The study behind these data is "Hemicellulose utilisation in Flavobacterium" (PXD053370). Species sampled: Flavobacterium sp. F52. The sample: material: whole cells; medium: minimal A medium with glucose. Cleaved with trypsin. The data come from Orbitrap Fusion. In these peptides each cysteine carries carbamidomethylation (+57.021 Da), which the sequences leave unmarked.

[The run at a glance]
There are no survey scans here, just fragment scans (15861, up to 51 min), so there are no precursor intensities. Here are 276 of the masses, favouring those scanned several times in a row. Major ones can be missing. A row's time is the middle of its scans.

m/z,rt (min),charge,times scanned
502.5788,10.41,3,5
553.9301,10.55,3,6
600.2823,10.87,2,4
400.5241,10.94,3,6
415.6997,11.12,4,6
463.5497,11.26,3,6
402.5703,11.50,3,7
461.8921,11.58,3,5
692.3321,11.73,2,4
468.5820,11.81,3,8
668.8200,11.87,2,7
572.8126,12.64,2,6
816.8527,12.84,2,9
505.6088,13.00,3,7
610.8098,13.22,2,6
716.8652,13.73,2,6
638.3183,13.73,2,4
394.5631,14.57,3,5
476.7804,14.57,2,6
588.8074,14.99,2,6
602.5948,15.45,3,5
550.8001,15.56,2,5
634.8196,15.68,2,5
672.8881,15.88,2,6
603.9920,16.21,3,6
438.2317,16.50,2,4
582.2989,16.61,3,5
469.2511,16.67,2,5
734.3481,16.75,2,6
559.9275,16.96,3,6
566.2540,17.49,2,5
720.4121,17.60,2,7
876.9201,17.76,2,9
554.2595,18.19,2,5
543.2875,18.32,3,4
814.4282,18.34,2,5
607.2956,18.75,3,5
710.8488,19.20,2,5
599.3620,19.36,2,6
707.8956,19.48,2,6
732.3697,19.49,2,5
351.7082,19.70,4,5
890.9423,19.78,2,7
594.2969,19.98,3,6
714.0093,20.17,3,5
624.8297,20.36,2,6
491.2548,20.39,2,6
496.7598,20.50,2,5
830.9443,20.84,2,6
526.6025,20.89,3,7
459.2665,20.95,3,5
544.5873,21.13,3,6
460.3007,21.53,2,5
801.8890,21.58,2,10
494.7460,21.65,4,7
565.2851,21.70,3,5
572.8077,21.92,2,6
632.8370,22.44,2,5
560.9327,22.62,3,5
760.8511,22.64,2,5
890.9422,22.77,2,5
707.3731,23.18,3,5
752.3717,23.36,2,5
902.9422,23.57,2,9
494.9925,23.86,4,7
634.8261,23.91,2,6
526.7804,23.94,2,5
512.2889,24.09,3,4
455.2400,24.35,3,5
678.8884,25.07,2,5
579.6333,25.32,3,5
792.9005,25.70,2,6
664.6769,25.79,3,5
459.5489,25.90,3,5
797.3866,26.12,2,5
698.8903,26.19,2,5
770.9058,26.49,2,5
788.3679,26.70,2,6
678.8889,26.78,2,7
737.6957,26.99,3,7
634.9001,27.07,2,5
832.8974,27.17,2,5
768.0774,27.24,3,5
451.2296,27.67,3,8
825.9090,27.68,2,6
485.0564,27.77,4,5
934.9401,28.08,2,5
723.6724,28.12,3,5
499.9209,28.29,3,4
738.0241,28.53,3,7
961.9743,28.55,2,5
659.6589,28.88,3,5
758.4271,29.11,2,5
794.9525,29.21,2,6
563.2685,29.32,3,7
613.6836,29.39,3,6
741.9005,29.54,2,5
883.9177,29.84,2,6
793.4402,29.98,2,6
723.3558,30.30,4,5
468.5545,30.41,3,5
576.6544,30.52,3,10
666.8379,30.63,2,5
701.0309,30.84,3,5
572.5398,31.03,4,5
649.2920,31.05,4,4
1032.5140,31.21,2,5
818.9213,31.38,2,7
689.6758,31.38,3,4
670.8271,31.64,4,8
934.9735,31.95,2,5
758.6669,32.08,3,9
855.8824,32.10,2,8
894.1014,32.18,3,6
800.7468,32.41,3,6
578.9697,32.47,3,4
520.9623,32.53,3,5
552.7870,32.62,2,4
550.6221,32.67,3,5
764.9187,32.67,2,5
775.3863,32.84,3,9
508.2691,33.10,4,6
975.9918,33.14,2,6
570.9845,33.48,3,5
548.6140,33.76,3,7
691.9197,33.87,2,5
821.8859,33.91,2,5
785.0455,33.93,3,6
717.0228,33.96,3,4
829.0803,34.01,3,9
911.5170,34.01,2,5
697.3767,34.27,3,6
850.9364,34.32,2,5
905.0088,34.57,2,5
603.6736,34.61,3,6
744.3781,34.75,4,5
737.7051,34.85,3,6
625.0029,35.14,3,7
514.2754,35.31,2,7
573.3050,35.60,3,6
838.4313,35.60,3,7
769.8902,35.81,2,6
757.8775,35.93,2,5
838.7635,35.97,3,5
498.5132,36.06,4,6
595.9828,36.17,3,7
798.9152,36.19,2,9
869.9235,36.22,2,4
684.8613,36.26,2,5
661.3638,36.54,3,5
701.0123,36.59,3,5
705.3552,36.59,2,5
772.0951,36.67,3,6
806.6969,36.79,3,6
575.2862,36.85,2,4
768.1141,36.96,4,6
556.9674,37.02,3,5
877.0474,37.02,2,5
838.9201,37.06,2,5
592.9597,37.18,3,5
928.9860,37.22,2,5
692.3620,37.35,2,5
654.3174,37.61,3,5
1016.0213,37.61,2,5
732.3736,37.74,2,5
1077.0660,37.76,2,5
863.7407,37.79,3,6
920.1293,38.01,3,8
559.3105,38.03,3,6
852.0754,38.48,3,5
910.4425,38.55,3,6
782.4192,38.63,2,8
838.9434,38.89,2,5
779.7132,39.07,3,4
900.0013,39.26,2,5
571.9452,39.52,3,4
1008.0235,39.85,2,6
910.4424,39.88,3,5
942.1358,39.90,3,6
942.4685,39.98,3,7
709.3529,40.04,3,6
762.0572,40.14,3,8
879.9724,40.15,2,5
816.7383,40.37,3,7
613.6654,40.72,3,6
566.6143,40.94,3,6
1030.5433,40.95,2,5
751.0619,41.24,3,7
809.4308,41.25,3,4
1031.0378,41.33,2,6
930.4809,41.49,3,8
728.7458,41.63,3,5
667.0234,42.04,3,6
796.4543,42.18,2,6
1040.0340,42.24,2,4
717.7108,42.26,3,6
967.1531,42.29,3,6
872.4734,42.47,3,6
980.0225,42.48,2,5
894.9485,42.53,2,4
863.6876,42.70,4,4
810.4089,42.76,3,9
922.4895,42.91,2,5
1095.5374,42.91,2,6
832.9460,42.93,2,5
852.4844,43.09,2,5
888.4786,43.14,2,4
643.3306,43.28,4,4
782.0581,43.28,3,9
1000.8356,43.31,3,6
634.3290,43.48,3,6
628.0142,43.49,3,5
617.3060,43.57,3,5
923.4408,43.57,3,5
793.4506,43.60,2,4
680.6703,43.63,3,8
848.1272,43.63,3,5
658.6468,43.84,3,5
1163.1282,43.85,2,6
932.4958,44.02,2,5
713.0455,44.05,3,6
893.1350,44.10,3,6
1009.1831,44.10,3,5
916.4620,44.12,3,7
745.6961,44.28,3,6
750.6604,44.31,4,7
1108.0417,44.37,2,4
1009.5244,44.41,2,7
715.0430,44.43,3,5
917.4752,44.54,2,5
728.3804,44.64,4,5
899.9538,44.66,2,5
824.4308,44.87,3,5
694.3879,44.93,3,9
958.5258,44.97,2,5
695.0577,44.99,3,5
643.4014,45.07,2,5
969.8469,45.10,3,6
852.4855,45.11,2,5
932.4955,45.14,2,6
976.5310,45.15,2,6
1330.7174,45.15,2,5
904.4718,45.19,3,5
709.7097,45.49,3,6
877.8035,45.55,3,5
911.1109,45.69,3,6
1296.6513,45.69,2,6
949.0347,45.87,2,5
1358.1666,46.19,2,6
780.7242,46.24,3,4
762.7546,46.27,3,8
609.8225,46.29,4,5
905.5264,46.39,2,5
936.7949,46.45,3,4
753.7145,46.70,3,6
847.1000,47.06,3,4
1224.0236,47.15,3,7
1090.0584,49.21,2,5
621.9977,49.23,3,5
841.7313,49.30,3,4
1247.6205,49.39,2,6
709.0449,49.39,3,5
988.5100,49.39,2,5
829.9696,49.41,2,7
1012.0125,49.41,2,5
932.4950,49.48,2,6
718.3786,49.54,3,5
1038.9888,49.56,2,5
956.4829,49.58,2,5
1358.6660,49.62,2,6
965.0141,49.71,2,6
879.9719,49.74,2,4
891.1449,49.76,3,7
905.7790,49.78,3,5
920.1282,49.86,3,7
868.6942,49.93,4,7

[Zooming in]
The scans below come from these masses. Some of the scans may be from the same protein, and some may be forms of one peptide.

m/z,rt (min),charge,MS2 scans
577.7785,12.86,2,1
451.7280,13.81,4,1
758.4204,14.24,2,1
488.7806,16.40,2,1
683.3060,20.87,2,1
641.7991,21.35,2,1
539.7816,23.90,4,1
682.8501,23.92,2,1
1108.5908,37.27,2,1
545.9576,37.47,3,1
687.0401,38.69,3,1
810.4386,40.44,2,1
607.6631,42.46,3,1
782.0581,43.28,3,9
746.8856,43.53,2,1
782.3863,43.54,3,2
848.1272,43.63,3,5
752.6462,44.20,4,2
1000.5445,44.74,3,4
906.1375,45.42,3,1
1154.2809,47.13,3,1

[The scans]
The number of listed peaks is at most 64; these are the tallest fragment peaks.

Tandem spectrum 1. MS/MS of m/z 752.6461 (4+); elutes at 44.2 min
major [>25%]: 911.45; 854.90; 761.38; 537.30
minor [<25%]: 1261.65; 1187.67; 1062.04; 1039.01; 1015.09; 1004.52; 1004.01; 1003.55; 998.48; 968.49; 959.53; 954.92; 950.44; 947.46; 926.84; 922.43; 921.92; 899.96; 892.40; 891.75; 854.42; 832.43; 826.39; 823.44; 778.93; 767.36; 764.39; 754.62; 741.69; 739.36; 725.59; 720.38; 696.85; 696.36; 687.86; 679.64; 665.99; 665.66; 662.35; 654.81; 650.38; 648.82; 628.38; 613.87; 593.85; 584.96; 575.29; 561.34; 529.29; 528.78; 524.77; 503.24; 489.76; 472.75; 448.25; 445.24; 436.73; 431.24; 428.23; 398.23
Best match: YKQLQDIIAILGMEELSEEDKLSVSR
Assignment confidence: 0.90
Runners-up: -
Source protein: a variant or close relative of ATP synthase subunit beta (atpD, A0A1G5CDD4, Flavobacterium anhuiense)
Interpreted peaks:
* 854.90 = y(15)++
* 911.45 = y(16)++
* 537.30 = b(9)++
* 696.36 = y(12)++
* 826.39 = y(14)++
* 650.38 = b(11)++
* 436.73 = b(7)-NH3++
* 445.24 = b(7)++
* 575.29 = y(10)++
* 448.25 = y(4)
* 561.34 = y(5)
* 593.85 = b(10)++
* 528.78 = b(9)-NH3++

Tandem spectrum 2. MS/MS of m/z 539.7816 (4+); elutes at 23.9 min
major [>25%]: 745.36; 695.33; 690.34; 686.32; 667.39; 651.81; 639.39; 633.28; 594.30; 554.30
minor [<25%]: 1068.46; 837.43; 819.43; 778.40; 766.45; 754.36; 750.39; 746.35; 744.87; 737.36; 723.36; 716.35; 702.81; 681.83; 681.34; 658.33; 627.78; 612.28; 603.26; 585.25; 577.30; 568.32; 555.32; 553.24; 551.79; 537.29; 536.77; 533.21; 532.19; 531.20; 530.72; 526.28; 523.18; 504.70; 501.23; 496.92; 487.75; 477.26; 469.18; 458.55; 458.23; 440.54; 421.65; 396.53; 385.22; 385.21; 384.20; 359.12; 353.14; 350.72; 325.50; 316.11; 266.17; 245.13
Best match: VHFLGLVSDGGVHSHTSHLR isolated at M+1
Assignment confidence: 0.90
Runners-up: -
Source protein: 2,3-bisphosphoglycerate-independent phosphoglycerate mutase (gpmI, A0ABY0M3L5, Flavobacterium anhuiense)
Interpreted peaks:
* 695.33 = y(13)++
* 667.39 = b(6)
* 594.30 = y(11)++
* 651.81 = y(12)++
* 554.30 = b(5)
* 639.39 = a(6)
* 686.32 = y(13)-H2O++
* 837.43 = y(7)
* 487.75 = y(8)++
* 384.20 = b(3)
* 750.39 = y(6)
* 744.87 = y(14)++
* 496.92 = y(14)+++
* 325.50 = y(8)+++
* 396.53 = y(11)+++
* 766.45 = b(7)
* 819.43 = y(7)-H2O

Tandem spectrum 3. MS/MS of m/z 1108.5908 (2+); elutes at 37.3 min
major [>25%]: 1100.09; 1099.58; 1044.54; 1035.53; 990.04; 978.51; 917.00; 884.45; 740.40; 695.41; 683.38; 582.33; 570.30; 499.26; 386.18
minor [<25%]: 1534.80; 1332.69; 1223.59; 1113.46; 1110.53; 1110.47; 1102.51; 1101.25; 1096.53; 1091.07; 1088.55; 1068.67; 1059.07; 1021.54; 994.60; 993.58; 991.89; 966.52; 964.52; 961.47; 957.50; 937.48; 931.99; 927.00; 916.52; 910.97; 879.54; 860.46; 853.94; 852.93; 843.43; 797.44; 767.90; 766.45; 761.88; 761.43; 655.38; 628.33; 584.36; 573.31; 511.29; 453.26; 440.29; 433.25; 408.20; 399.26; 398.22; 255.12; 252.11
Best match: THFIAIGGSAMHNLALALHNK
Assignment confidence: 0.98
Runners-up: -
Source protein: UDP-N-acetylmuramate:L-alanyl-gamma-D-glutamyl-meso-diaminopimelate ligase (mpl, A0AAC9D2H4, Flavobacterium anhuiense)
Interpreted peaks:
* 1100.09 = prec-NH3++
* 386.18 = b(3)
* 570.30 = b(5)
* 683.38 = b(6)
* 499.26 = b(4)
* 978.51 = b(19)++
* 740.40 = b(7)
* 695.41 = y(6)
* 582.33 = y(5)
* 884.45 = b(9)
* 1035.53 = b(20)++
* 1099.58 = prec-H2O++
* 511.29 = y(4)
* 398.22 = y(3)
* 937.48 = b(10)-H2O
* 1332.69 = y(12)
* 766.45 = y(7)
* 879.54 = y(8)
* 797.44 = b(8)
* 993.58 = y(9)
* 1223.59 = b(12)

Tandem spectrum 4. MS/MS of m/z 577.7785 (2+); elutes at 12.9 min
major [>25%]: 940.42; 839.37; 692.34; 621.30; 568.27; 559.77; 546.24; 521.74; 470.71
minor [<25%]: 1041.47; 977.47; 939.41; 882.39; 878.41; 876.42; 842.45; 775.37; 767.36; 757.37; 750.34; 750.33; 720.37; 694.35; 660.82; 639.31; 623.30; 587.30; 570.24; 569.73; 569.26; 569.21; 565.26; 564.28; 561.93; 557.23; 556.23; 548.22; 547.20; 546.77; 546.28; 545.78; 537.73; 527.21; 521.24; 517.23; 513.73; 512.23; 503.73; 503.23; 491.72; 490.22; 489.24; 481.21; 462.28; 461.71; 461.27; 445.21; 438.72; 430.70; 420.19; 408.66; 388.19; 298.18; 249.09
Best match: ITTM(ox)AGCSAVK
Assignment confidence: 0.99
Runners-up: -
Source protein: Iron-sulfur cluster carrier protein (NU08_0919, A0A444W2Z5, Flavobacterium anhuiense)
Interpreted peaks:
* 692.34 = y(7)
* 940.42 = y(9)
* 621.30 = y(6)
* 470.71 = y(9)++
* 839.37 = y(8)
* 1041.47 = y(10)
* 461.71 = y(9)-H2O++
* 876.42 = y(9)-CH4SO
* 521.24 = y(10)++
* 546.28 = prec-CH4SO++ iso1
* 545.78 = prec-CH4SO++
* 512.23 = y(10)-H2O++
* 438.72 = y(9)-CH4SO++
* 775.37 = y(8)-CH4SO
* 564.28 = y(5)
* 420.19 = y(8)++
* 388.19 = y(8)-CH4SO++
* 249.09 = internal TM(ox)
* 445.21 = b(4)-H2O
* 977.47 = y(10)-CH4SO
* 489.24 = y(10)-CH4SO++
* 298.18 = b(3)-H2O

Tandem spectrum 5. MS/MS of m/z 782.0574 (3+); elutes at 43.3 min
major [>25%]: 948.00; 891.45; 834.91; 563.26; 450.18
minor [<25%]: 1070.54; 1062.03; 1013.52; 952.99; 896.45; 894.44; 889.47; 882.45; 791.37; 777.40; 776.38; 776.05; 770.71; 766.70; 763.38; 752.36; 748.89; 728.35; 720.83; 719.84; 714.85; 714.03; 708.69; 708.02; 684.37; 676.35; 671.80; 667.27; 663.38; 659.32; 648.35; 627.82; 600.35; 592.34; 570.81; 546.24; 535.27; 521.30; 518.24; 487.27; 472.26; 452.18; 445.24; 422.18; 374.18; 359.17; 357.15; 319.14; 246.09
Best match: GFNMIIDGELDHLPEAAFNLK
Assignment confidence: 0.99
Runners-up: -
Source protein: ATP synthase subunit beta (atpD, A0A1G5CDD4, Flavobacterium anhuiense)
Interpreted peaks:
* 891.45 = y(16)++
* 948.00 = y(17)++
* 834.91 = y(15)++
* 563.26 = b(5)
* 450.18 = b(4)
* 319.14 = b(3)
* 777.40 = y(14)++
* 1013.52 = y(18)++
* 776.38 = prec-NH3+++
* 1070.54 = y(19)++
* 889.47 = y(8)
* 676.35 = b(6)
* 546.24 = b(5)-NH3
* 714.03 = y(19)+++
* 535.27 = a(5)
* 684.37 = y(12)++
* 776.05 = prec-H2O+++
* 422.18 = a(4)
* 791.37 = b(7)
* 359.17 = internal NMI
* 445.24 = y(8)++
* 659.32 = b(6)-NH3
* 728.35 = b(13)++
* 882.45 = y(16)-H2O++
* 648.35 = a(6)
* 1062.03 = y(19)-NH3++
* 627.82 = y(11)++
* 592.34 = y(5)
* 521.30 = y(4)
* 663.38 = y(6)
* 748.89 = y(13)++
* 472.26 = internal NMII
* 671.80 = b(12)++
* 719.84 = b(13)-NH3++

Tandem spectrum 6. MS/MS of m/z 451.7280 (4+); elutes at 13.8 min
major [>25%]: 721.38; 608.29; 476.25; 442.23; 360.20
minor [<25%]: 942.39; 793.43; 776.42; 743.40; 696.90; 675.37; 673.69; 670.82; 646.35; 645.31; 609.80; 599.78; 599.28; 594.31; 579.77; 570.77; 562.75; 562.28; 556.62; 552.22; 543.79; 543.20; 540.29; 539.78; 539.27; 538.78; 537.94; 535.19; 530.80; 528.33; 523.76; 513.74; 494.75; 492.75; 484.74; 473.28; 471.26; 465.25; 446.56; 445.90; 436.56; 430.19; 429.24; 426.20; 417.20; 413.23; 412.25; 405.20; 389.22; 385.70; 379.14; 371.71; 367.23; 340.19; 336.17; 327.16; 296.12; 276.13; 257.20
Best match: M(ox)KISIGNDHAGPEYKK
Assignment confidence: 0.99
Runners-up: -
Source protein: Ribose 5-phosphate isomerase B (SAMN02927916_0892, A0ABY0LB64, Flavobacterium anhuiense)
Interpreted peaks:
* 608.29 = y(11)++
* 476.25 = b(4)
* 721.38 = y(6)
* 646.35 = b(6)
* 599.78 = y(11)-NH3++
* 389.22 = b(3)
* 579.77 = y(10)++
* 412.25 = b(4)-CH4SO
* 465.25 = y(8)++
* 257.20 = y(2)-H2O
* 276.13 = b(2)
* 570.77 = b(11)++
* 599.28 = y(11)-H2O++

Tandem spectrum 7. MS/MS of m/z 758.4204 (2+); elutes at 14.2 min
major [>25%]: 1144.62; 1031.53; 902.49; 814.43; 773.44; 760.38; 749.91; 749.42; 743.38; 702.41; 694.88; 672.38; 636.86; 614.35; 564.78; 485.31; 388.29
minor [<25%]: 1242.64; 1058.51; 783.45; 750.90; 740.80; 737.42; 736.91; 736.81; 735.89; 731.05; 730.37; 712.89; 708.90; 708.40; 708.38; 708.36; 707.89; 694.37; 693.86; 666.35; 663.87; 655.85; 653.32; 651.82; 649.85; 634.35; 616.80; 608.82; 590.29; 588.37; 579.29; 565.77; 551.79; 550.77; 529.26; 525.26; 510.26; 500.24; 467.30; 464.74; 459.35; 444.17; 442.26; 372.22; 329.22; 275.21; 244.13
Best match: TAAKIEEANEALKK
Assignment confidence: 0.99
Runners-up: -
Source protein: Small ribosomal subunit protein uS2 (rpsB, A0A1G5AM34, Flavobacterium anhuiense)
Interpreted peaks:
* 672.38 = y(12)++
* 636.86 = y(11)++
* 749.91 = prec-NH3++
* 1031.53 = y(9)
* 485.31 = b(5)
* 1144.62 = y(10)
* 749.42 = prec-H2O++
* 614.35 = b(6)
* 388.29 = y(3)
* 814.43 = b(8)
* 773.44 = y(7)
* 743.38 = b(7)
* 702.41 = y(6)
* 564.78 = b(11)++
* 902.49 = y(8)
* 708.90 = y(13)++ iso2
* 663.87 = y(12)-NH3++
* 372.22 = b(4)
* 708.40 = y(13)++ iso1
* 442.26 = internal AKIE
* 467.30 = b(5)-H2O
* 529.26 = b(10)++
* 275.21 = y(2)
* 707.89 = y(13)++
* 244.13 = b(3)
* 588.37 = y(5)
* 464.74 = b(9)++

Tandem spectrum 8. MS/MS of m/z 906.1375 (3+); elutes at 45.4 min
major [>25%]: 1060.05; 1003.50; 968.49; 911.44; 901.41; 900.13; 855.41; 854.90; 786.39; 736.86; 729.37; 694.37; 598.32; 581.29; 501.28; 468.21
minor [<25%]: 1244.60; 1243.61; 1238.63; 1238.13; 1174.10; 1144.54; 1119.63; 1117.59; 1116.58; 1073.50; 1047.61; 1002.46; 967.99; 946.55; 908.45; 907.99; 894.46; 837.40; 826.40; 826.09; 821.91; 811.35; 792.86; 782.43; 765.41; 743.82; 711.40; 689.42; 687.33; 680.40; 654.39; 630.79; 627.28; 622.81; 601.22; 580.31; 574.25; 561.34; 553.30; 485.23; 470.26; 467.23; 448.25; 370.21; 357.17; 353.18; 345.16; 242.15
Against scan 1, the neutral mass is about 291.16 Da lighter. The peaks in common include that scan's y(4), y(5), y(14)++, y(15)++ and y(16)++.
Best match: QLQDIIAILGMEELSEEDKLSVSR
Assignment confidence: 0.99
Runners-up: -
Source protein: a variant or close relative of ATP synthase subunit beta (atpD, A0A1G5CDD4, Flavobacterium anhuiense)
Interpreted peaks:
* 900.13 = prec-H2O+++
* 1003.50 = y(18)++
* 1060.05 = y(19)++
* 855.41 = y(15)++ iso1
* 581.29 = b(5)-NH3
* 468.21 = b(4)-NH3
* 854.90 = y(15)++
* 911.44 = y(16)++
* 694.37 = b(6)-NH3
* 598.32 = b(5)
* 968.49 = y(17)++ iso1
* 1238.63 = y(22)++ iso1
* 1174.10 = y(21)++
* 967.99 = y(17)++
* 765.41 = b(7)-NH3
* 689.42 = y(6)
* 1238.13 = y(22)++
* 370.21 = b(3)
* 580.31 = b(5)-H2O
* 826.40 = y(14)++
* 1047.61 = b(10)-H2O
* 467.23 = b(4)-H2O
* 485.23 = b(4)
* 353.18 = b(3)-NH3
* 1116.58 = y(20)++
* 470.26 = internal LQDI
* 561.34 = y(5)
* 711.40 = b(6)
* 448.25 = y(4)
* 357.17 = internal LQD
* 242.15 = b(2)
* 782.43 = b(7)
Probable co-eluting peptide: NMVTGAAQMDGAILVVAATDGPMPQTR/3 at m/z 905.78, with b(3) 345.16, y(4) 501.28, y(6) 729.37, y(7) 786.39, y(8) 901.41, y(9) 1002.46, y(10) 1073.50, y(11) 1144.54, y(12) 1243.61

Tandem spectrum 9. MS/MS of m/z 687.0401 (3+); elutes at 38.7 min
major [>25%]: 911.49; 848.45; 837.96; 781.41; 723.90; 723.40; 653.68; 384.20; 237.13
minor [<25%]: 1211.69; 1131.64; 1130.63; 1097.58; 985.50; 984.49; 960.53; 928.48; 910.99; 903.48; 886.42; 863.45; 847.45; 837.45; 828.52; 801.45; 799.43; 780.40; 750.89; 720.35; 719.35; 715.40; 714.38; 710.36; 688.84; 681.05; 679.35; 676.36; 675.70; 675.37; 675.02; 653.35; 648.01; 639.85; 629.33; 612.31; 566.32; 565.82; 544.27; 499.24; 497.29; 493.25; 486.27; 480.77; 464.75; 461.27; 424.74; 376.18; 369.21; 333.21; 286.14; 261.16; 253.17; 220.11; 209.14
Best match: not identified
Some peaks fit a peptide that may have been co-isolated: VHFIDPAFGLLKEEQVSK/3 at m/z 686.37, with b(2) 237.13, y(3) 333.21, b(3) 384.20, y(4) 461.27, b(4) 497.29, b(5) 612.31, y(6) 719.35, b(7) 780.40, y(7) 847.45, y(8) 960.53, b(9) 984.49, b(10) 1097.58, y(10) 1130.63

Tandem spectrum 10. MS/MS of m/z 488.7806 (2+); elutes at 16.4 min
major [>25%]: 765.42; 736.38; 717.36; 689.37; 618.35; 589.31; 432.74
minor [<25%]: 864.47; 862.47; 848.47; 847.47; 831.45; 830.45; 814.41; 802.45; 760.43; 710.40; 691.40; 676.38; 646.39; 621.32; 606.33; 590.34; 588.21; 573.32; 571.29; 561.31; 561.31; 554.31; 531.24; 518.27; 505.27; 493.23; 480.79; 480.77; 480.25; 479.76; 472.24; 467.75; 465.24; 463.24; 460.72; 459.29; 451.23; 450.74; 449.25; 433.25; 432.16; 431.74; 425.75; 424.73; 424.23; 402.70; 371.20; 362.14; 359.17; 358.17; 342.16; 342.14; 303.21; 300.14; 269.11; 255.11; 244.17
Best match: VRDFAQIK
Assignment confidence: 0.90
Runners-up: -
Source protein: Holliday junction branch migration complex subunit RuvB (ruvB, A0A444VUT5, Flavobacterium anhuiense)
Interpreted peaks:
* 717.36 = b(6)
* 589.31 = b(5)
* 689.37 = a(6)
* 802.45 = a(7)
* 830.45 = b(7)
* 518.27 = b(4)
* 371.20 = b(3)
* 561.31 = a(5)
* 459.29 = y(4)

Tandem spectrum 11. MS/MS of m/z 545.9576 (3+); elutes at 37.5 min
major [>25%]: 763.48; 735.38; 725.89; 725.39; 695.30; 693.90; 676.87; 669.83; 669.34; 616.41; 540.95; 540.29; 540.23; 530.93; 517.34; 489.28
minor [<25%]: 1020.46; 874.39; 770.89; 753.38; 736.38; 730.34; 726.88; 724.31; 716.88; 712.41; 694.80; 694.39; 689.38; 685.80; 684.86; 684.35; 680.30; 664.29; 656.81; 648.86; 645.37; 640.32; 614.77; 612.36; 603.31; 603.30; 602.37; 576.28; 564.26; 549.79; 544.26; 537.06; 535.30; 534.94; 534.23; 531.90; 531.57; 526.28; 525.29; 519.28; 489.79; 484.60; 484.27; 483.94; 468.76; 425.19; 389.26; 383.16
Best match: WPGGM(ox)LTNFVTIRK
Assignment confidence: 0.90
Runners-up: -
Source protein: Small ribosomal subunit protein uS2 (rpsB, A0A1G5AM34, Flavobacterium anhuiense)
Interpreted peaks:
* 725.89 = y(13)++ iso1
* 540.29 = prec-NH3+++
* 517.34 = y(4)
* 725.39 = y(13)++
* 616.41 = y(5)
* 763.48 = y(6)
* 676.87 = y(12)++
* 484.60 = y(13)+++ iso2
* 484.27 = y(13)+++ iso1
* 483.94 = y(13)+++
* 716.88 = y(13)-NH3++
* 736.38 = b(13)-H2O++
* 489.79 = y(8)++
* 1020.46 = b(9)

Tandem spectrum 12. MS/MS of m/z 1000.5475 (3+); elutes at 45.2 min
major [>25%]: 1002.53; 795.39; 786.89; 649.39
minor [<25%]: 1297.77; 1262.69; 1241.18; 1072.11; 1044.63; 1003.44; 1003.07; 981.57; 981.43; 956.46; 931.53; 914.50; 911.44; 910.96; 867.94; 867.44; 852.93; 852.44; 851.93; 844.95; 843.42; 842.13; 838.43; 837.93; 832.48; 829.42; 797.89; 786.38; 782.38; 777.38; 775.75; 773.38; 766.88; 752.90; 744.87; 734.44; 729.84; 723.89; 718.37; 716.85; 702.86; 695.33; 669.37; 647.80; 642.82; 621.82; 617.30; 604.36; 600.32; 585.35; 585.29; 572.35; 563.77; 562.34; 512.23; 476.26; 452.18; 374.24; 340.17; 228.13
Best match: FLSQPFHVAEQFTGIPGVLVDIKDTIK
Assignment confidence: 0.90
Runners-up: -
Source protein: ATP synthase subunit beta (atpD, A0A1G5CDD4, Flavobacterium anhuiense)
Interpreted peaks:
* 649.39 = y(12)++
* 795.39 = b(14)++
* 786.89 = b(14)-NH3++
* 786.38 = b(14)-H2O++
* 642.82 = b(11)++
* 1297.77 = y(12)
* 766.88 = b(13)++
* 832.48 = y(7)
* 843.42 = b(15)-NH3++
* 851.93 = b(15)++
* 1044.63 = y(9)
* 931.53 = y(8)
* 572.35 = y(10)++
* 734.44 = y(14)++
* 604.36 = y(5)
* 476.26 = b(4)
* 1262.69 = b(23)++
* 1072.11 = y(20)++

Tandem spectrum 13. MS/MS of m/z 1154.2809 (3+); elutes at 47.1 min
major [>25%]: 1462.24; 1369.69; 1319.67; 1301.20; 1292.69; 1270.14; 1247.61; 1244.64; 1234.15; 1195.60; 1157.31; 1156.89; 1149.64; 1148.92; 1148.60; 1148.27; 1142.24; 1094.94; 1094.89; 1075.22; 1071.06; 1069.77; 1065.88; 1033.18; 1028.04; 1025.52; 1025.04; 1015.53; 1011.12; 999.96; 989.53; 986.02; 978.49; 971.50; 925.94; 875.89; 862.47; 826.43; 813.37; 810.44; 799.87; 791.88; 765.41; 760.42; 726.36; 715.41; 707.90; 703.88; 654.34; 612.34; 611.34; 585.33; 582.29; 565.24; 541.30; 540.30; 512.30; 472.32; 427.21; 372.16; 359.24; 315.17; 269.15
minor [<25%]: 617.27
Best match: HPSESLTILTDLVLPSETNPLNNLFGGELLAR
Assignment confidence: 0.55
Runners-up: -
Source protein: Acyl-CoA hydrolase (BB050_01620, A0A1G5C2T4, Flavobacterium anhuiense), if the peptide is right
Interpreted peaks:
* 760.42 = b(14)++
* 472.32 = y(4)
* 971.50 = y(18)++
* 654.34 = b(12)++
* 1148.60 = prec-NH3+++
* 427.21 = internal LPSE
* 703.88 = b(13)++
* 359.24 = y(3)
* 1028.04 = y(19)++
* 1148.27 = prec-H2O+++
* 862.47 = y(8)
* 1015.53 = b(19)-H2O++

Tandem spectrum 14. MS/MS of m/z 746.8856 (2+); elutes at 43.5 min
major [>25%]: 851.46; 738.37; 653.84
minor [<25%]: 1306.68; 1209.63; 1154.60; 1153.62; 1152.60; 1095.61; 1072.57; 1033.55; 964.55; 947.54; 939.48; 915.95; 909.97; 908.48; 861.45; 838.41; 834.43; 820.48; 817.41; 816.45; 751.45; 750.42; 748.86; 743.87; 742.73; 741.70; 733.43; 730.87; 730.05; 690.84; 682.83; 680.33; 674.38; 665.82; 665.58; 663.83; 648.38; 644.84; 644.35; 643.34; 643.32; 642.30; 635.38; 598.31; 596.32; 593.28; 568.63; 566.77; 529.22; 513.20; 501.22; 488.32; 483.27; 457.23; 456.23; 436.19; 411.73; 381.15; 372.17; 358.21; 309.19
Best match: WPGGMLTN(deam)FVTIR
Assignment confidence: 0.99
Runners-up: -
Source protein: Small ribosomal subunit protein uS2 (rpsB, A0A1G5AM34, Flavobacterium anhuiense)
Interpreted peaks:
* 653.84 = y(12)++
* 738.37 = prec-NH3++
* 851.46 = y(7)
* 635.38 = y(5)
* 964.55 = y(8)
* 1209.63 = y(11)
* 750.42 = y(6)
* 1306.68 = y(12)
* 488.32 = y(4)
* 529.22 = b(5)
* 456.23 = internal PGGML
* 644.84 = y(12)-H2O++
* 642.30 = b(6)
* 834.43 = y(7)-NH3
* 1152.60 = y(10)
* 596.32 = y(11)-H2O++

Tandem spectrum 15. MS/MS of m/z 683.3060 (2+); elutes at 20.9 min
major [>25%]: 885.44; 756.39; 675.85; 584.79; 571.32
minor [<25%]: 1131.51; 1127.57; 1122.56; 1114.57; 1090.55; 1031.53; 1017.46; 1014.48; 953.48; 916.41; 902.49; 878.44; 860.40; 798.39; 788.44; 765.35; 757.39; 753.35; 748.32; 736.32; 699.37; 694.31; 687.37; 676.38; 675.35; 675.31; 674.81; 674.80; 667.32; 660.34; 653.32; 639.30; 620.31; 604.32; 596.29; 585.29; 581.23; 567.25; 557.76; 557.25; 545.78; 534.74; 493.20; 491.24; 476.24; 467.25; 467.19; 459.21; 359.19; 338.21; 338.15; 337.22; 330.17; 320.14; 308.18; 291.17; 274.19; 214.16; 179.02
Best match: AYNTYNYSDVR
Assignment confidence: 0.99
Runners-up: -
Source protein: TonB-dependent receptor, plug (NU08_2201, A0A444VYC0, Flavobacterium anhuiense)
Interpreted peaks:
* 753.35 = y(6)
* 916.41 = y(7)
* 639.30 = y(5)
* 1017.46 = y(8)
* 674.80 = prec-NH3++
* 476.24 = y(4)
* 274.19 = y(2)
* 1131.51 = y(9)
* 557.25 = y(9)-H2O++
* 459.21 = y(4)-NH3
* 736.32 = y(6)-NH3

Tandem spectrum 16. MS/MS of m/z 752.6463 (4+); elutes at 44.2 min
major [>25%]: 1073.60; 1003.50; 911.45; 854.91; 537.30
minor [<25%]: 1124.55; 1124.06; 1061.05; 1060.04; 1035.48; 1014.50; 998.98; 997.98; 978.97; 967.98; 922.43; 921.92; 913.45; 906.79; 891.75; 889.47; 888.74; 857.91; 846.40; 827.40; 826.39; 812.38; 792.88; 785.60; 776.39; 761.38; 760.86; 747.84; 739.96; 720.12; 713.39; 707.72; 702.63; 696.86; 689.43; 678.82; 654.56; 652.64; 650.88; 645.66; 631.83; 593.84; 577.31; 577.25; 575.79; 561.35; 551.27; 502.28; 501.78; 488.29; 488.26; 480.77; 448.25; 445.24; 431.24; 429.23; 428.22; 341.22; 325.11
Same precursor as scan 1 and at about the same time. Shared peaks include that scan's b(7)++, b(9)++, b(10)++, y(4), y(14)++, y(15)++ and y(16)++.
Best match: YKQLQDIIAILGMEELSEEDKLSVSR
Assignment confidence: 0.90
Runners-up: -
Source protein: a variant or close relative of ATP synthase subunit beta (atpD, A0A1G5CDD4, Flavobacterium anhuiense)
Interpreted peaks:
* 854.91 = y(15)++
* 911.45 = y(16)++
* 537.30 = b(9)++
* 1003.50 = y(18)++
* 1073.60 = b(9)
* 593.84 = b(10)++
* 760.86 = y(13)++
* 501.78 = b(8)++
* 445.24 = b(7)++
* 967.98 = y(17)++
* 846.40 = y(15)-NH3++
* 631.83 = y(11)++
* 776.39 = b(6)
* 889.47 = b(7)
* 645.66 = y(17)+++
* 551.27 = y(14)+++
* 826.39 = y(14)++
* 1060.04 = y(19)++
* 689.43 = y(6)
* 448.25 = y(4)

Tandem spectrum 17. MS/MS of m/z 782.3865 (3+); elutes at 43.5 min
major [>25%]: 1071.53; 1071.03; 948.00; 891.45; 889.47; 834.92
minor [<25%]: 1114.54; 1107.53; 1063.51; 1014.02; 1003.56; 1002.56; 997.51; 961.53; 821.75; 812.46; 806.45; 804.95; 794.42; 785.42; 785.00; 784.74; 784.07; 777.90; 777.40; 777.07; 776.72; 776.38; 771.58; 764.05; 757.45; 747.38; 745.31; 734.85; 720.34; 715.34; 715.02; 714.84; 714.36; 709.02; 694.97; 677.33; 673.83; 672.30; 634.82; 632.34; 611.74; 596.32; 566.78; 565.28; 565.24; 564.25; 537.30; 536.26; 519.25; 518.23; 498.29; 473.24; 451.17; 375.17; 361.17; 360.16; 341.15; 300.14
Relative to scan 5, this peptide measures about 0.99 Da heavier. Shared peaks include scan 5's y(8), y(14)++, y(15)++, y(16)++ and y(17)++. Shifted by that mass, divided by the ion's charge: that scan's b(4) to 451.17, b(5) to 564.25, b(6) to 677.33, b(12)++ to 672.30, y(19)++ to 1071.03.
Best match: GFN(deam)MIIDGELDHLPEAAFNLK
Assignment confidence: 0.85
Runners-up: -
Source protein: ATP synthase subunit beta (atpD, A0A1G5CDD4, Flavobacterium anhuiense)
Interpreted peaks:
* 948.00 = y(17)++
* 891.45 = y(16)++
* 1071.53 = y(19)++ iso1
* 1071.03 = y(19)++
* 834.92 = y(15)++
* 889.47 = y(8)
* 777.90 = y(14)++ iso1
* 777.40 = y(14)++
* 776.72 = prec-NH3+++
* 564.25 = b(5)
* 714.36 = y(19)+++
* 473.24 = internal N(deam)MII
* 451.17 = b(4)
* 672.30 = b(12)++
* 536.26 = a(5)
* 776.38 = prec-H2O+++
* 360.16 = internal N(deam)MI
* 1002.56 = y(9)
* 720.34 = b(13)-NH3++
* 677.33 = b(6)

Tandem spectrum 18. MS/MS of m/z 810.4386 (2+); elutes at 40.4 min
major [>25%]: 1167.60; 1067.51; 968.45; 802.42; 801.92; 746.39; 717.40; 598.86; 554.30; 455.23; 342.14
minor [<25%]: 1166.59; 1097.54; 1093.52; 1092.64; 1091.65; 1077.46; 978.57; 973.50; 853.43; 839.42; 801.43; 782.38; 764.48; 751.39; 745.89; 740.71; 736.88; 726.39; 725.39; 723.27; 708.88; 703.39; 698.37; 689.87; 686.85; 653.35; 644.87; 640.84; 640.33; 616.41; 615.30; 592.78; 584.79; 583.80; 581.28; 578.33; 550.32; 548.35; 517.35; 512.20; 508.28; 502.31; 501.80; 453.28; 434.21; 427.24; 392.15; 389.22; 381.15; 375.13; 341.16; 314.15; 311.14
Against scan 14, this peptide measures about 127.11 Da heavier. Shifted by that mass, divided by the ion's charge: that scan's y(7) to 978.57 (y(8) here), y(8) to 1091.65 (y(9) here), y(12)++ to 717.40 (y(13)++ here).
Best match: WPGGMLTNFVTIRK
Assignment confidence: 0.90
Runners-up: -
Source protein: Small ribosomal subunit protein uS2 (rpsB, A0A1G5AM34, Flavobacterium anhuiense)
Interpreted peaks:
* 802.42 = prec-NH3++ iso1
* 801.92 = prec-NH3++
* 717.40 = y(13)++
* 708.88 = y(13)-NH3++
* 341.16 = b(3)
* 801.43 = prec-H2O++
* 978.57 = y(8)
* 1092.64 = y(9) iso1
* 616.41 = y(5)
* 1091.65 = y(9)

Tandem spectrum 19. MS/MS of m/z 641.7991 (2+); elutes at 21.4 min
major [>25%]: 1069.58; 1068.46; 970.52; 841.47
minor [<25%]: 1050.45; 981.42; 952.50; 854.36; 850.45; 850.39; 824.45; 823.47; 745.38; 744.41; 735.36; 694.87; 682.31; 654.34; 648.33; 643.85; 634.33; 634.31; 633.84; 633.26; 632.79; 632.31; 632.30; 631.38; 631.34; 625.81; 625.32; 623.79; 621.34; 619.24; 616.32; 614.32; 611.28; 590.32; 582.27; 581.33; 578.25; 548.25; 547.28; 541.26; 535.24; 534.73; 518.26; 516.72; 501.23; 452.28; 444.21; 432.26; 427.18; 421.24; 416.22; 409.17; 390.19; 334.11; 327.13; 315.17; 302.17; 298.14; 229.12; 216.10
Best match: TISMDSTDGLSR
Assignment confidence: 0.99
Runners-up: -
Source protein: ATP synthase subunit beta (atpD, A0A1G5CDD4, Flavobacterium anhuiense)
Interpreted peaks:
* 1068.46 = y(10)
* 850.39 = y(8)
* 735.36 = y(7)
* 981.42 = y(9)
* 547.28 = y(5)
* 648.33 = y(6)
* 632.79 = prec-H2O++
* 302.17 = b(3)
* 432.26 = y(4)
* 334.11 = internal SMD
* 1050.45 = y(10)-H2O
* 582.27 = y(11)-H2O++
* 534.73 = y(10)++

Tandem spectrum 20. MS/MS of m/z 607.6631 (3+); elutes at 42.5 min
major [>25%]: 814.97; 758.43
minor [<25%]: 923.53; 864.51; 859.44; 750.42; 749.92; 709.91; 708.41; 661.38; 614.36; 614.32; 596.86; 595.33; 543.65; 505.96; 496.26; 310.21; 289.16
Best match: FNPLINEWVLVSPHR
Assignment confidence: 0.60
Runners-up: -
Source protein: Galactose-1-phosphate uridylyltransferase (galT, A0AAC9D1A0, Flavobacterium anhuiense), if the peptide is right
Interpreted peaks:
* 289.16 = y(5)-H2O++
* 708.41 = y(6)
* 496.26 = y(4)
* 595.33 = y(5)

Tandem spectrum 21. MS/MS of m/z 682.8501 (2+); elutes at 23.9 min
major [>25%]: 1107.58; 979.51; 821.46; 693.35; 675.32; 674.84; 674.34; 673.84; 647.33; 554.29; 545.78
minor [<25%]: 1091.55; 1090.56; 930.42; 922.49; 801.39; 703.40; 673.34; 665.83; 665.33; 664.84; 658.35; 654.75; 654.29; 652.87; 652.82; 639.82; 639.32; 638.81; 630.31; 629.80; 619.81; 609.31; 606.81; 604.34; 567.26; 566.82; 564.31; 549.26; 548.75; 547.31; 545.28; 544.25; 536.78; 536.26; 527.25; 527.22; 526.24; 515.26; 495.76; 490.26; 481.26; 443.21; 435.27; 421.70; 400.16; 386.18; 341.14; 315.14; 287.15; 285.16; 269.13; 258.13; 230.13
Best match: AWQGTKEEIFR
Assignment confidence: 0.99
Runners-up: -
Source protein: ABC transporter-like protein (metN_1, A0A1G5J628, Flavobacterium anhuiense)
Interpreted peaks:
* 979.51 = y(8)
* 545.78 = y(9)-NH3++
* 554.29 = y(9)++
* 647.33 = y(10)++
* 674.84 = prec-NH3++ iso1
* 674.34 = prec-NH3++
* 693.35 = y(5)
* 1107.58 = y(9)
* 821.46 = y(6)
* 673.84 = prec-H2O++
* 545.28 = y(9)-H2O++
* 490.26 = y(8)++
* 564.31 = y(4)
* 922.49 = y(7)
* 435.27 = y(3)
* 386.18 = b(3)
* 1090.56 = y(9)-NH3
* 230.13 = a(2)
* 315.14 = internal WQ
* 258.13 = b(2)
* 287.15 = internal WQ-CO
* 544.25 = b(5)
* 638.81 = y(10)-NH3++
* 801.39 = b(7)
* 527.22 = b(5)-NH3
* 930.42 = b(8)
* 481.26 = y(8)-H2O++
* 526.24 = b(5)-H2O

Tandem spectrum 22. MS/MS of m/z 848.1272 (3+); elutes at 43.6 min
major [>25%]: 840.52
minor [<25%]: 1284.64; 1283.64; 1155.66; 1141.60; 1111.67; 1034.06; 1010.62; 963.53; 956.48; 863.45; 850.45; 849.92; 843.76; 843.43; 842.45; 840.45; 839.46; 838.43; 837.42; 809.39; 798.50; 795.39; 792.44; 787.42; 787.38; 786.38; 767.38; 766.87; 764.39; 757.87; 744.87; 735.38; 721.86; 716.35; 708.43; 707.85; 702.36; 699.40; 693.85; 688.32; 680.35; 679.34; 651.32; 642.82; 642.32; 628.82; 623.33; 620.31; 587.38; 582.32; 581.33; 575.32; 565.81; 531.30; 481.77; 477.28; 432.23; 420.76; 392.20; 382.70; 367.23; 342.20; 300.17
Against scan 12, this peptide measures about 457.26 Da lighter. Shared peaks include that scan's b(11)++, b(13)++ and b(14)++. Moved by the same mass, divided by the ion's charge: that scan's y(9) to 587.38 (y(5) here), y(12) to 840.52 (y(8) here), y(12)++ to 420.76 (y(8)++ here).
Best match: FLSQPFHVAEQFTGIPGVLVDIK
Assignment confidence: 0.90
Runners-up: -
Source protein: ATP synthase subunit beta (atpD, A0A1G5CDD4, Flavobacterium anhuiense)
Interpreted peaks:
* 840.52 = y(8)
* 642.82 = b(11)++
* 1010.62 = y(10)
* 420.76 = y(8)++
* 581.33 = internal PGVLVD
* 786.38 = b(14)-H2O++
* 795.39 = b(14)++
* 702.36 = b(6)-H2O
* 587.38 = y(5)
* 1284.64 = b(11)
* 766.87 = b(13)++
* 757.87 = b(13)-H2O++
* 956.48 = b(8)
* 716.35 = b(12)++
* 1034.06 = y(19)++
* 707.85 = b(12)-NH3++
* 1111.67 = y(11)
* 367.23 = internal IPGV
* 842.45 = prec-NH3+++
* 1141.60 = y(21)++

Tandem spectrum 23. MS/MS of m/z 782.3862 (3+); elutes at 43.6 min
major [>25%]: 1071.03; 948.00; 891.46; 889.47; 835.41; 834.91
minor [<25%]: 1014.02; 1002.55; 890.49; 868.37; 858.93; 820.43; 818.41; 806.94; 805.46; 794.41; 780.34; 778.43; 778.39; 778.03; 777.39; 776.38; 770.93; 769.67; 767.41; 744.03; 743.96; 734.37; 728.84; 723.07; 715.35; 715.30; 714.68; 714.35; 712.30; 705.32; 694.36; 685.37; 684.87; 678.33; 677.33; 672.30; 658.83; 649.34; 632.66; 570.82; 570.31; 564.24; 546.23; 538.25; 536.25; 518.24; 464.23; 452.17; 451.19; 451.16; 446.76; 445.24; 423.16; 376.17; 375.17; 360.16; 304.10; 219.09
The same precursor as scan 17 and at about the same time. The peaks in common include scan 17's y(8), y(9), y(14)++, y(15)++, y(16)++, y(17)++, y(19)++ and y(19)+++.
Best match: GFN(deam)MIIDGELDHLPEAAFNLK
Assignment confidence: 0.85
Runners-up: -
Source protein: ATP synthase subunit beta (atpD, A0A1G5CDD4, Flavobacterium anhuiense)
Interpreted peaks:
* 891.46 = y(16)++
* 948.00 = y(17)++
* 1071.03 = y(19)++
* 835.41 = y(15)++ iso1
* 834.91 = y(15)++
* 889.47 = y(8)
* 777.39 = y(14)++
* 564.24 = b(5)
* 451.16 = b(4)
* 714.68 = y(19)+++ iso1
* 536.25 = a(5)
* 776.38 = prec-H2O+++
* 714.35 = y(19)+++
* 728.84 = b(13)++
* 570.31 = y(10)++
* 360.16 = internal N(deam)MI
* 672.30 = b(12)++
* 546.23 = b(5)-H2O
* 445.24 = y(8)++
* 1002.55 = y(9)
* 677.33 = b(6)
* 649.34 = a(6)

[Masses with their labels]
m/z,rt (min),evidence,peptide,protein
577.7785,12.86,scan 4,ITTM(ox)AGCSAVK,Iron-sulfur cluster carrier protein (A0A444W2Z5)
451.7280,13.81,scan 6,M(ox)KISIGNDHAGPEYKK,Ribose 5-phosphate isomerase B (A0ABY0LB64)
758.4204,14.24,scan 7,TAAKIEEANEALKK,rpsB
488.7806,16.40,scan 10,VRDFAQIK,ruvB
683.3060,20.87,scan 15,AYNTYNYSDVR,"TonB-dependent receptor, plug (A0A444VYC0)"
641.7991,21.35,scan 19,TISMDSTDGLSR,atpD
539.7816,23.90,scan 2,VHFLGLVSDGGVHSHTSHLR isolated at M+1,gpmI
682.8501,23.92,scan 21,AWQGTKEEIFR,ABC transporter-like protein (A0A1G5J628)
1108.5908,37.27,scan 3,THFIAIGGSAMHNLALALHNK,mpl
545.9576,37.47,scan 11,WPGGM(ox)LTNFVTIRK,rpsB
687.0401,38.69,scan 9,unassigned,-
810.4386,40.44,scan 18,WPGGMLTNFVTIRK,rpsB
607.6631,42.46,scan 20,FNPLINEWVLVSPHR (uncertain),"galT, if the peptide is right"
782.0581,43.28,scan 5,GFNMIIDGELDHLPEAAFNLK,atpD
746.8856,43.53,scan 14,WPGGMLTN(deam)FVTIR,rpsB
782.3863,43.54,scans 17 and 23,GFN(deam)MIIDGELDHLPEAAFNLK,atpD
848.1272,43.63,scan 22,FLSQPFHVAEQFTGIPGVLVDIK,atpD
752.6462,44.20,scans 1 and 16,YKQLQDIIAILGMEELSEEDKLSVSR,a variant or close relative of atpD
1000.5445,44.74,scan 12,FLSQPFHVAEQFTGIPGVLVDIKDTIK,atpD
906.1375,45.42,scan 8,QLQDIIAILGMEELSEEDKLSVSR,a variant or close relative of atpD
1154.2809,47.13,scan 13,HPSESLTILTDLVLPSETNPLNNLFGGELLAR (uncertain),"Acyl-CoA hydrolase (A0A1G5C2T4), if the peptide is right"

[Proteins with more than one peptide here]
- Scans 1, 5, 8, 12, 16, 17, 19, 22 and 23: 6 peptides of ATP synthase subunit beta (atpD, A0A1G5CDD4, Flavobacterium anhuiense) or of its close relatives.
- Scans 7, 11, 14 and 18: 3 peptides of Small ribosomal subunit protein uS2 (rpsB, A0A1G5AM34, Flavobacterium anhuiense). These scans cover residues 47-60 and 97-110 of its 256 residues.